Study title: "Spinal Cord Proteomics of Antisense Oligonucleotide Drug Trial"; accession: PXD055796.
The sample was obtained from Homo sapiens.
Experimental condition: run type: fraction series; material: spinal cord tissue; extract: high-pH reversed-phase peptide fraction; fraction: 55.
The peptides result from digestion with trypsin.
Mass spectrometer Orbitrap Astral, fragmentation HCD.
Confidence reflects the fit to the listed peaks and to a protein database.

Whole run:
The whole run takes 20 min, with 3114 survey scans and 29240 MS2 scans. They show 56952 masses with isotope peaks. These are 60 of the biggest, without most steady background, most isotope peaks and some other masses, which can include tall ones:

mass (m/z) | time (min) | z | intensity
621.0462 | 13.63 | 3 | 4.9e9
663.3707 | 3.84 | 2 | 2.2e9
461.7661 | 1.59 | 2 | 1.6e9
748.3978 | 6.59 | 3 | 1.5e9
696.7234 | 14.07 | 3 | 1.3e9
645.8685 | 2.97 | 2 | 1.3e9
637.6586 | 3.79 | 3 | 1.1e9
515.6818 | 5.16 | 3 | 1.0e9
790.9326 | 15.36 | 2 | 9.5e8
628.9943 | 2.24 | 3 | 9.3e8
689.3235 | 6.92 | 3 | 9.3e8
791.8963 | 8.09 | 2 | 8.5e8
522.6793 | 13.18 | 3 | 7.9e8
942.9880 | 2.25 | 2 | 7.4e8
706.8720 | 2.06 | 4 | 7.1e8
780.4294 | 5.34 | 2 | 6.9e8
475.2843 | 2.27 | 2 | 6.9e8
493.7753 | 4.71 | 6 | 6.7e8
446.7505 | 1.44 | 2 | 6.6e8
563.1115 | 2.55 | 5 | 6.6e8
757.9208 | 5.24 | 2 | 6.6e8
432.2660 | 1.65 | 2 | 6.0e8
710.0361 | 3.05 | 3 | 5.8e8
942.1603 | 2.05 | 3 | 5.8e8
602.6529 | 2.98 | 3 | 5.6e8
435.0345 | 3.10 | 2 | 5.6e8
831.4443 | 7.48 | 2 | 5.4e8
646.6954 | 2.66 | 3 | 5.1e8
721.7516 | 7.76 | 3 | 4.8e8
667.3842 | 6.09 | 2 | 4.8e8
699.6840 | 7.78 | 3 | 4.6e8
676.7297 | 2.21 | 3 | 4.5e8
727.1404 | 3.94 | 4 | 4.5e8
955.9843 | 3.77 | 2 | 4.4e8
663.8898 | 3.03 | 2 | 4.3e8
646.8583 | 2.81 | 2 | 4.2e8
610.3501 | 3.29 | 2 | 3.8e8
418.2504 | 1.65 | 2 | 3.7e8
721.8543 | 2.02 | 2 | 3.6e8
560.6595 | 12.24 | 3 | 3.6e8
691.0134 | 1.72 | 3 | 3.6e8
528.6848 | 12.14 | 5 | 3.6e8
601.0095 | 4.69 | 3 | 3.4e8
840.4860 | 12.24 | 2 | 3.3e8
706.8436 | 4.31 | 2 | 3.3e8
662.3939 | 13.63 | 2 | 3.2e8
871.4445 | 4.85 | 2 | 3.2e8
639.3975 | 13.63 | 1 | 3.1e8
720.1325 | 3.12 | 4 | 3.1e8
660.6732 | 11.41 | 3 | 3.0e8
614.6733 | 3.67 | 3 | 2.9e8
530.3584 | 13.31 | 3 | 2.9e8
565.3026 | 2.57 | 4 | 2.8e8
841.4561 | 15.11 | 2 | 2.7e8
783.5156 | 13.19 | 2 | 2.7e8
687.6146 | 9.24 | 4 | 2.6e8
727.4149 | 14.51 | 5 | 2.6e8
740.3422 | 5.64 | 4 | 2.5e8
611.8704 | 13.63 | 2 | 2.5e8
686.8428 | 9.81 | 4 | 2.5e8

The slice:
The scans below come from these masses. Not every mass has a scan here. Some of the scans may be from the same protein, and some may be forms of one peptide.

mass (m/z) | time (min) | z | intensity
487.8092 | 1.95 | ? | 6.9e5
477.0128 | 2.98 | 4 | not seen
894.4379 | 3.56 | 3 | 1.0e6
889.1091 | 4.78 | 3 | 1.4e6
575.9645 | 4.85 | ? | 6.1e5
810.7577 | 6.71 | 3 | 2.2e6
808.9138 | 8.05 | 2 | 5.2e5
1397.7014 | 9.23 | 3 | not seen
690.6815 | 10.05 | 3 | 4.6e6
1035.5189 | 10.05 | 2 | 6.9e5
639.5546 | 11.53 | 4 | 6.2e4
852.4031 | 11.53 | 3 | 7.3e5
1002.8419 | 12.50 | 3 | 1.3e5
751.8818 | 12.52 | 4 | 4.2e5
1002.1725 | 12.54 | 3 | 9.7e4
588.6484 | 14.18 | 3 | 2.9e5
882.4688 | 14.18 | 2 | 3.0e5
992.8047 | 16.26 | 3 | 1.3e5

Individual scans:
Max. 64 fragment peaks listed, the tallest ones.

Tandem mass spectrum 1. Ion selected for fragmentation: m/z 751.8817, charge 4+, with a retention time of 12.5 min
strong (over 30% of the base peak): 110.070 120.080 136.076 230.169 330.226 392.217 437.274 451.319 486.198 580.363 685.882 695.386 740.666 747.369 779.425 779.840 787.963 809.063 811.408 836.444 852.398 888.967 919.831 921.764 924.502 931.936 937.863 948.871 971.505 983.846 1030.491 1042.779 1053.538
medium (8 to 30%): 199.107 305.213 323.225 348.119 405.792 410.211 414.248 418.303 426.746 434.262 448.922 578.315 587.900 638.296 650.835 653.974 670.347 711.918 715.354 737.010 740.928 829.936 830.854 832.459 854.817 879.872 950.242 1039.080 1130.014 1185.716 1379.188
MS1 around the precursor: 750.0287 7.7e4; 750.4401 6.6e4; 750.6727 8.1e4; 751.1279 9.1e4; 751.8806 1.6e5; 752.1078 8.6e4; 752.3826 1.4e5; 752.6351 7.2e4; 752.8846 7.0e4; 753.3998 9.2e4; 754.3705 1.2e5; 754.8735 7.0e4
Peak identities: F immonium 120.080 | Y immonium 136.076 | cleaved tag 305.213 | b1+ 434.262 | y1+ 451.319 | int. PC(cam)VE 486.198 | y2+ 580.363 | y3+ 695.386 | parent-H2O++++ 747.369 | b4+ 811.408 | b5+ 924.502 | y5+ 971.505 | b6+ 1053.538
Matches:
1) (tmtpro)-EVDYLETQNPALPC(cam)VEFDEK(tmtpro), probability 0.90

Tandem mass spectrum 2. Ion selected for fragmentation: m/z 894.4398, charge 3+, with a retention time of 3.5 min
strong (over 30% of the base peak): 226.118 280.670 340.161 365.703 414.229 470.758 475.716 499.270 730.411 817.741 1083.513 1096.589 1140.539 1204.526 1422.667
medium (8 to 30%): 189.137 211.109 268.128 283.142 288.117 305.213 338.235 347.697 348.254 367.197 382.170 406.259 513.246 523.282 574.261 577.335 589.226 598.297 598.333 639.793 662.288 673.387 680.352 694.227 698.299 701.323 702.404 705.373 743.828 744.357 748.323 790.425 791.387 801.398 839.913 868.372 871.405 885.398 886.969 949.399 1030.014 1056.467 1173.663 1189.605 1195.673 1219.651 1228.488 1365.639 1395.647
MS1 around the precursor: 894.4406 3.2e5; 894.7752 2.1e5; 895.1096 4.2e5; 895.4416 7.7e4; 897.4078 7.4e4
Peak identities: int. GPP(ox) 268.128 | int. TGE 288.117 | cleaved tag 305.213 | int. GPQG 340.161 | int. PP(ox)GV 367.197 | y7++ 382.170 | b1+ 406.259 | int. PP(ox)GVVG 523.282 | y11++ 574.261 | y6+ 662.288 | b4+ 673.387 | a5+ 702.404 | b5+ 730.411 | y15++ 743.828 | y18++ 871.405 | y9-CH4SO+ 885.398 | y9+ 949.399 | b9+ 1096.589 | b10+ 1195.673 | y12+ 1204.526 | y14-CH4SO+ 1365.639
Matches:
1) (tmtpro)-TGPP(ox)GPP(ox)GVVGPQGPTGETGPM(ox)GER, probability 0.30
2) (tmtpro)-TGPP(ox)GPP(ox)GVVGPQGPTGETGP(ox)MGER, probability 0.05
3) none of these, probability 0.65
The peaks do not settle the modification site.

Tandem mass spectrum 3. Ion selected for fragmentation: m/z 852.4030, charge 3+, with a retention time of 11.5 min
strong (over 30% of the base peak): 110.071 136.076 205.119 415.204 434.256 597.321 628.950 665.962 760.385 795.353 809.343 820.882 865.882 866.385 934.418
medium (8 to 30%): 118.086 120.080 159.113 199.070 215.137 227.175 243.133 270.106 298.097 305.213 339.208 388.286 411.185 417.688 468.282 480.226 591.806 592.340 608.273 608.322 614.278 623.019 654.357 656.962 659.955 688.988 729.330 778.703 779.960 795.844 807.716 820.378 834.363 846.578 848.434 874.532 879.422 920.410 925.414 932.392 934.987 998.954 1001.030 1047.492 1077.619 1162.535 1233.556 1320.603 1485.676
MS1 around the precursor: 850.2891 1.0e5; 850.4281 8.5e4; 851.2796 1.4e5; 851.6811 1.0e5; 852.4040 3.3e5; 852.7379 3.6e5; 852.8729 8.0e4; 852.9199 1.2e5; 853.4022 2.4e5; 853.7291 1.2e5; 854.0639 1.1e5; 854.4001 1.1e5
Peak identities: H immonium 110.071 | y1+ 118.086 | Y immonium 136.076 | y2+ 205.119 | cleaved tag 305.213 | b1+ 434.256 | b2+ 597.321 | b10++ 729.330 | b3+ 760.385 | b11++ 809.343 | b12++ 865.882 | b12++ M+1 866.385 | b13-H2O++ 925.414 | b13++ 934.418 | b6+ 1047.492 | b7+ 1162.535 | b8+ 1233.556 | b9+ 1320.603
Matches:
1) (tmtpro)-EYYSEADASHC(cam)IHQILESV, probability 0.99

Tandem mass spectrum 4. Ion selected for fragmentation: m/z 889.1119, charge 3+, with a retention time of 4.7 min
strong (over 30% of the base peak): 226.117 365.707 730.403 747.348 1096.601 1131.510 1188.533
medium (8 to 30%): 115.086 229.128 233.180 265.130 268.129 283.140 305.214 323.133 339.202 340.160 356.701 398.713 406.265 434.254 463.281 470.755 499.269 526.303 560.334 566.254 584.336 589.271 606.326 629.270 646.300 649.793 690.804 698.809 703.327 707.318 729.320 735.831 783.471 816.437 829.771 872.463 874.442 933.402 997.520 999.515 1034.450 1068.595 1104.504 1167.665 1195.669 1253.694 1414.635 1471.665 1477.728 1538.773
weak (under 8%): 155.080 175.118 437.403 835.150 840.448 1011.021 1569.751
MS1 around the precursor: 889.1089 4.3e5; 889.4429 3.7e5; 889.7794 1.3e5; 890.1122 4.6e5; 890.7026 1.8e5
Peak identities: int. GP 155.080 | y1+ 175.118 | int. PQ 226.117 | int. GPP(ox) 268.129 | int. GPQ 283.140 | cleaved tag 305.214 | int. GPQG 340.160 | b1+ 406.265 | b2+ 463.281 | b3+ 560.334 | y11++ 566.254 | y5+ 589.271 | y6-NH3+ 629.270 | y6+ 646.300 | y13-H2O++ 649.793 | y14-NH3++ 698.809 | y14++ 707.318 | b5+ 730.403 | y15++ 735.831 | y7+ 747.348 | y9+ 933.402 | b8+ 997.520 | y10+ 1034.450 | a9+ 1068.595 | b9+ 1096.601 | y11+ 1131.510 | a10+ 1167.665 | y12+ 1188.533 | b10+ 1195.669 | y16+ 1569.751
Matches:
1) (tmtpro)-TGPP(ox)GPP(ox)GVVGPQGPTGETGPMGER, probability 0.70
2) none of these, probability 0.30

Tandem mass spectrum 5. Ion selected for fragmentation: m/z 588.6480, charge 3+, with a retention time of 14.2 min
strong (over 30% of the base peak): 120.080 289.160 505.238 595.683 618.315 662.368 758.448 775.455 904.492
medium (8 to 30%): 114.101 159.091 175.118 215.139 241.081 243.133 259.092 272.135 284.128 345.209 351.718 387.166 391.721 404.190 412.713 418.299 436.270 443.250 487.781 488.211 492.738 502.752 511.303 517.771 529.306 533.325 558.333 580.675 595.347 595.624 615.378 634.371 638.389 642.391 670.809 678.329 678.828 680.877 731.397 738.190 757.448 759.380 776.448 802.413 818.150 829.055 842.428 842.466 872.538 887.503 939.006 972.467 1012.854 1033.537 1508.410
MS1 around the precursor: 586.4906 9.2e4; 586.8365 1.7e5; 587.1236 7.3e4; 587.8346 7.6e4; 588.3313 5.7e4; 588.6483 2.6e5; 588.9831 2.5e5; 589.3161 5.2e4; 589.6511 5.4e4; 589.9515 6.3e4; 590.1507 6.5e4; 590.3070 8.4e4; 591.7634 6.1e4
Peak identities: y1+ 175.118 | y2-NH3+ 272.135 | y2+ 289.160 | y3-NH3+ 387.166 | y3+ 404.190 | b1+ 418.299 | int. LLTN(deam) 443.250 | y4-NH3+ 488.211 | y4+ 505.238 | b2+ 533.325 | y5+ 618.315 | a3+ 634.371 | b3+ 662.368 | y6+ 731.397 | b4-H2O+ 757.448 | b4+ 775.455 | y7-H2O+ 842.428 | b5+ 904.492 | y8-NH3+ 972.467 | b6+ 1033.537
Matches:
1) (tmtpro)-LDELEELLTN(deam)NR, probability 0.99

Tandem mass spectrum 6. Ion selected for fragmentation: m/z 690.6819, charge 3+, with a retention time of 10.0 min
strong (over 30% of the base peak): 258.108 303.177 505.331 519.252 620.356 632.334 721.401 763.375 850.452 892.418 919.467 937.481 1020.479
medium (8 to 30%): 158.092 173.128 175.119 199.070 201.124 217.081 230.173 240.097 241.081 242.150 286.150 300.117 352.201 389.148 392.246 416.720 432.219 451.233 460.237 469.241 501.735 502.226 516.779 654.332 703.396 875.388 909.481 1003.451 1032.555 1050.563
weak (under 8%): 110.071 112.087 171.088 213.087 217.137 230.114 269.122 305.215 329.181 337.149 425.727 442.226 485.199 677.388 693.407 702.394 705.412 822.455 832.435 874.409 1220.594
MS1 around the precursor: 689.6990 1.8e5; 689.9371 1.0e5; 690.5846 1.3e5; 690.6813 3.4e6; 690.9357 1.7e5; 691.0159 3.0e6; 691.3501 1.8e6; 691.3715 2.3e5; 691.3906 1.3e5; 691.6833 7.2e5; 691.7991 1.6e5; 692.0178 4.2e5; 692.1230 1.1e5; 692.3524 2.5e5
Peak identities: R-NH3 immonium 112.087 | y1-NH3+ 158.092 | int. SL-CO 173.128 | y1+ 175.119 | int. DT-H2O 199.070 | int. SL 201.124 | int. DT 217.081 | int. QE-CO 230.114 | int. QE-H2O 240.097 | int. LQ 242.150 | int. QE 258.108 | y2-NH3+ 286.150 | y2+ 303.177 | cleaved tag 305.215 | int. SLQ 329.181 | int. QEM 389.148 | b1+ 392.246 | y3+ 432.219 | y8-H2O++ 501.735 | y4-NH3+ 502.226 | b2+ 505.331 | y4+ 519.252 | b3+ 620.356 | y5+ 632.334 | a4+ 693.407 | b4-H2O+ 703.396 | b4+ 721.401 | y6+ 763.375 | a5+ 822.455 | b5-H2O+ 832.435 | b5+ 850.452 | y7-H2O+ 874.409 | y7-NH3+ 875.388 | y7+ 892.418 | a6+ 909.481 | b6-H2O+ 919.467 | b6+ 937.481 | y8-NH3+ 1003.451 | y8+ 1020.479 | b7-H2O+ 1032.555 | b7+ 1050.563 | y10+ 1220.594
Matches:
1) (tmtpro)-SLDTESLQEMISEQR, probability 0.99

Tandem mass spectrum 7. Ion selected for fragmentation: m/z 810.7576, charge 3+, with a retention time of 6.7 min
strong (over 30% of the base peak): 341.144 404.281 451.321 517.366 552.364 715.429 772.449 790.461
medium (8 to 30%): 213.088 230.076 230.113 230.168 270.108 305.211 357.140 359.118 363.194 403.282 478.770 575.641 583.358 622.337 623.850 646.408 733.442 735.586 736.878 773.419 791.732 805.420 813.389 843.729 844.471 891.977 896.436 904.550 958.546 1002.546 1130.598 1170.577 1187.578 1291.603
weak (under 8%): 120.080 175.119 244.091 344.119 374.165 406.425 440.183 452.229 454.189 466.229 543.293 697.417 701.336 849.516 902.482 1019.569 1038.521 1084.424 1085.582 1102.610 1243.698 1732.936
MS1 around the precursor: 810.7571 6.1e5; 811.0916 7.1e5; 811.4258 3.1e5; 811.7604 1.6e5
Peak identities: int. PD 213.088 | int. ND 230.076 | int. DQ 244.091 | int. GPD 270.108 | cleaved tag 305.211 | int. PDQ 341.144 | int. NDN 344.119 | int. SGPD 357.140 | int. DNE 359.118 | b1+ 404.281 | y1+ 451.321 | b2+ 517.366 | y2+ 552.364 | b3+ 646.408 | y3-H2O+ 697.417 | y3+ 715.429 | b4+ 733.442 | b5-H2O+ 772.449 | b5+ 790.461 | y4+ 844.471 | b7+ 1002.546 | a8+ 1102.610 | b8+ 1130.598 | y7-NH3+ 1170.577 | y7+ 1187.578 | b9+ 1243.698
Matches:
1) (tmtpro)-VIESGPDQLNDNEYTK(tmtpro), probability 0.99

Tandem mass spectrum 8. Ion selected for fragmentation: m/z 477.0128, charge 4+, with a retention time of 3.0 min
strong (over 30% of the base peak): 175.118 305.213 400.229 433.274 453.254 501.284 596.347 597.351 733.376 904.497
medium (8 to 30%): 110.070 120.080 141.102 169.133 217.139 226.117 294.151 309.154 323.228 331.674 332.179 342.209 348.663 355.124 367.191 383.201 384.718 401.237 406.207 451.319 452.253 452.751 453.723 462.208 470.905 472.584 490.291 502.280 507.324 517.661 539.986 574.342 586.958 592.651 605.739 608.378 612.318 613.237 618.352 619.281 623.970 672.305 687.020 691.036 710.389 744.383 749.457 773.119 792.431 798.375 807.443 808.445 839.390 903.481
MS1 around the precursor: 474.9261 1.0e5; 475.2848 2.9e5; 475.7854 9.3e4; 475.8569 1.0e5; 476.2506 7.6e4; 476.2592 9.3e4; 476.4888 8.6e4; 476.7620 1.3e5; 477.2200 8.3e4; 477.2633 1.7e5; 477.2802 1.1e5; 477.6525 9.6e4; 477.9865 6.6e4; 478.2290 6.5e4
Peak identities: y1+ 175.118 | cleaved tag 305.213 | int. PPN 309.154 | y3-NH3+ 383.201 | y3+ 400.229 | int. PPPN 406.207 | b1+ 433.274 | y8++ 452.751 | y8++ M+1 453.254 | b2+ 490.291 | y5+ 596.347 | y5+ M+1 597.351 | b3+ 618.352 | y6+ 710.389 | b4+ 733.376 | y7+ 807.443 | y7+ M+1 808.445 | b6+ 903.481 | y8+ 904.497
Matches:
1) (tmtpro)-QGQDVAPPPNPVPQR with an M+1 precursor, probability 0.99

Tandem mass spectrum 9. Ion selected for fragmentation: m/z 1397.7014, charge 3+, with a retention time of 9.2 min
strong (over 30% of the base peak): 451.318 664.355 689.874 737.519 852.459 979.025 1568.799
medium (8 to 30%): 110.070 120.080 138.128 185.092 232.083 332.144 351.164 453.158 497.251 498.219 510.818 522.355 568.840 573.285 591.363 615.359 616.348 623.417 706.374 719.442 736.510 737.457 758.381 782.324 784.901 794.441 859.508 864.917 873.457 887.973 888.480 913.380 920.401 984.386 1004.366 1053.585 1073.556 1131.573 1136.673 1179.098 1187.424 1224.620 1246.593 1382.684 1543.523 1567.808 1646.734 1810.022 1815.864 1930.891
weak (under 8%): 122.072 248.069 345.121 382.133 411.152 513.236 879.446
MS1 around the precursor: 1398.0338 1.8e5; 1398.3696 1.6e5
Peak identities: int. PS 185.092 | int. SC(cam) 248.069 | int. TTE 332.144 | int. SC(cam)P 345.121 | y1+ 451.318 | b4++ 510.818 | y2+ 522.355 | b7++ 689.874 | y4-H2O+ 719.442 | b1+ 737.519 | y12++ 784.901 | b10++ 852.459 | y13++ 864.917 | b11++ 887.973 | b11++ M+1 888.480 | b13-H2O++ 979.025 | y7+ 1053.585 | b17-H2O++ 1179.098 | y12+ 1568.799 | y14+ 1815.864 | y15+ 1930.891
Matches:
1) (tmtpro)-K(tmtpro)PADDQDPIDALSGDLDSC(cam)PSTTETSQNTAK(tmtpro) with an M+1 precursor, probability 0.90

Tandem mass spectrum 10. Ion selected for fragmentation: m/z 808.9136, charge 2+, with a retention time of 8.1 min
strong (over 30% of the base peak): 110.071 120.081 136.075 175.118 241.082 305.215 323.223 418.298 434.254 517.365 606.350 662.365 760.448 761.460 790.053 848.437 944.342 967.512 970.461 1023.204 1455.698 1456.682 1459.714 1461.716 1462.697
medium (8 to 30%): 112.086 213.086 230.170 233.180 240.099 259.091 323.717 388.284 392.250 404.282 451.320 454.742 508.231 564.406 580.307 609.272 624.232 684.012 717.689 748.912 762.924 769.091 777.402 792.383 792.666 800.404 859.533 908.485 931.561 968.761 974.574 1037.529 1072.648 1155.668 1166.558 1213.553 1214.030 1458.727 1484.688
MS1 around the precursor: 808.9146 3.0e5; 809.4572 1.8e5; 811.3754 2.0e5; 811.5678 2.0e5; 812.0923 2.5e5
Peak identities: R-NH3 immonium 112.086 | F immonium 120.081 | Y immonium 136.075 | y1+ 175.118 | cleaved tag 305.215 | b1+ 404.282 | y4+ 580.307 | parent-NH3++ 800.404 | b5+ 908.485 | y7+ 970.461 | b6+ 1037.529 | b7+ 1166.558 | y9+ 1213.553
Matches:
1) (tmtpro)-VNENFEEYLR, probability 0.75
2) none of these, probability 0.25

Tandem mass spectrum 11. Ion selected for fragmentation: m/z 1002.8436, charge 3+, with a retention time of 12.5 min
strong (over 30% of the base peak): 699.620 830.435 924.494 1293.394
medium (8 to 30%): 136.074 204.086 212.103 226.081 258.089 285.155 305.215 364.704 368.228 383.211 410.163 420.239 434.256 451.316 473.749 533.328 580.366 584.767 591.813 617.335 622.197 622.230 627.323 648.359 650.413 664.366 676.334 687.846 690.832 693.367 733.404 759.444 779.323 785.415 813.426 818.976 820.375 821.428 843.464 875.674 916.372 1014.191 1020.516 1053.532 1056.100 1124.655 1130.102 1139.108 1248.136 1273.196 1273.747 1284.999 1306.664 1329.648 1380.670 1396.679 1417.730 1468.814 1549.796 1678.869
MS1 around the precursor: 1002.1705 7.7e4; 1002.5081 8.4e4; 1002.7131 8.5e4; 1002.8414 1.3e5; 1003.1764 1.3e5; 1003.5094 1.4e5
Peak identities: Y immonium 136.074 | cleaved tag 305.215 | b1+ 434.256 | y1+ 451.316 | b2+ 533.328 | y2+ 580.366 | b3+ 648.359 | b5+ 924.494 | b6+ 1053.532 | b9+ 1396.679
Matches:
1) (tmtpro)-EVDYLETQNPALPC(cam)VEFDEK(tmtpro) with an M+2 precursor, probability 0.75
2) none of these, probability 0.25

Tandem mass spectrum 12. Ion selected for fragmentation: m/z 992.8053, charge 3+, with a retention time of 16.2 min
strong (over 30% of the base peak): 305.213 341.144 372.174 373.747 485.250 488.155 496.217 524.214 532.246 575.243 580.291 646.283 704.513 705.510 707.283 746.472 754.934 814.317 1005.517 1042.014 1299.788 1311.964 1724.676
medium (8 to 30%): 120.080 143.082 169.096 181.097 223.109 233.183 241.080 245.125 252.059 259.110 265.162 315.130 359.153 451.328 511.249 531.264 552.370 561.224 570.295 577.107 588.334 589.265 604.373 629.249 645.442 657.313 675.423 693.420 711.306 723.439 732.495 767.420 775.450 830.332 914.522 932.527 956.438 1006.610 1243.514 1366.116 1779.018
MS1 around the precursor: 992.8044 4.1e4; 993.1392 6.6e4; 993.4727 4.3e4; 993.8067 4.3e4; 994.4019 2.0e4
Peak identities: F immonium 120.080 | cleaved tag 305.213 | b4-H2O+ 341.144 | b4+ 359.153 | y4++ 373.747 | y1+ 451.328 | y2+ 552.370 | y4+ 746.472 | b9-NH3+ 830.332 | y6-H2O+ 914.522 | y6+ 932.527
Matches:
1) (ac)-ASTGSQASDIDEIFGFFNDGEPPTK(tmtpro), probability 0.60
2) none of these, probability 0.40

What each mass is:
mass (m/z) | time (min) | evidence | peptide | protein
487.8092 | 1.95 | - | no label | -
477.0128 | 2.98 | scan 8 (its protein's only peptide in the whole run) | (tmtpro)-QGQDVAPPPNPVPQR with an M+1 precursor | MAPRE3 (rests on one peptide)
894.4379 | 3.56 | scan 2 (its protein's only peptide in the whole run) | (tmtpro)-TGPP(ox)GPP(ox)GVVGPQGPTGETGPM(ox)GER (only a guess) | COL5A1, if the peptide is right (rests on one peptide)
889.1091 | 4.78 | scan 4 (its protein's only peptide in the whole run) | (tmtpro)-TGPP(ox)GPP(ox)GVVGPQGPTGETGPMGER (uncertain) | COL5A1, if the peptide is right (rests on one peptide)
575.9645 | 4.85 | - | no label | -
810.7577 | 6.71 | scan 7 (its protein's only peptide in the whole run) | (tmtpro)-VIESGPDQLNDNEYTK(tmtpro) | PDP1 (rests on one peptide)
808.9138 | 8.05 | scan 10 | (tmtpro)-VNENFEEYLR (uncertain) | RBP1, if the peptide is right
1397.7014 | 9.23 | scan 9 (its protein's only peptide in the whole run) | (tmtpro)-K(tmtpro)PADDQDPIDALSGDLDSC(cam)PSTTETSQNTAK(tmtpro) with an M+1 precursor | CAST (rests on one peptide)
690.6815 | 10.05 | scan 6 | (tmtpro)-SLDTESLQEMISEQR | LRSAM1
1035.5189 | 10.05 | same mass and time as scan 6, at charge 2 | (tmtpro)-SLDTESLQEMISEQR | LRSAM1
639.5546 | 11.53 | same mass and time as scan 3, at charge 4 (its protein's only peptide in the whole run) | (tmtpro)-EYYSEADASHC(cam)IHQILESV | CAMK2G (rests on one peptide)
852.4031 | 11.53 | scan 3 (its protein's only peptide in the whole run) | (tmtpro)-EYYSEADASHC(cam)IHQILESV | CAMK2G (rests on one peptide)
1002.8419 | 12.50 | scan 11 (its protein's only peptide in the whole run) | (tmtpro)-EVDYLETQNPALPC(cam)VEFDEK(tmtpro) with an M+2 precursor (uncertain) | OLFML3, if the peptide is right (rests on one peptide)
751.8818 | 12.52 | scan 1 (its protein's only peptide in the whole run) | (tmtpro)-EVDYLETQNPALPC(cam)VEFDEK(tmtpro) | OLFML3 (rests on one peptide)
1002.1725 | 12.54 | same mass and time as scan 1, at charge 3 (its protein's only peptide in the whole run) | (tmtpro)-EVDYLETQNPALPC(cam)VEFDEK(tmtpro) | OLFML3 (rests on one peptide)
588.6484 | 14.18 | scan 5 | (tmtpro)-LDELEELLTN(deam)NR | NDUFS2
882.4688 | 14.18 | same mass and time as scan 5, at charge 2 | (tmtpro)-LDELEELLTN(deam)NR | NDUFS2
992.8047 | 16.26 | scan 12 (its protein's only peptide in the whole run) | (ac)-ASTGSQASDIDEIFGFFNDGEPPTK(tmtpro) (uncertain) | FAM118B, if the peptide is right (rests on one peptide)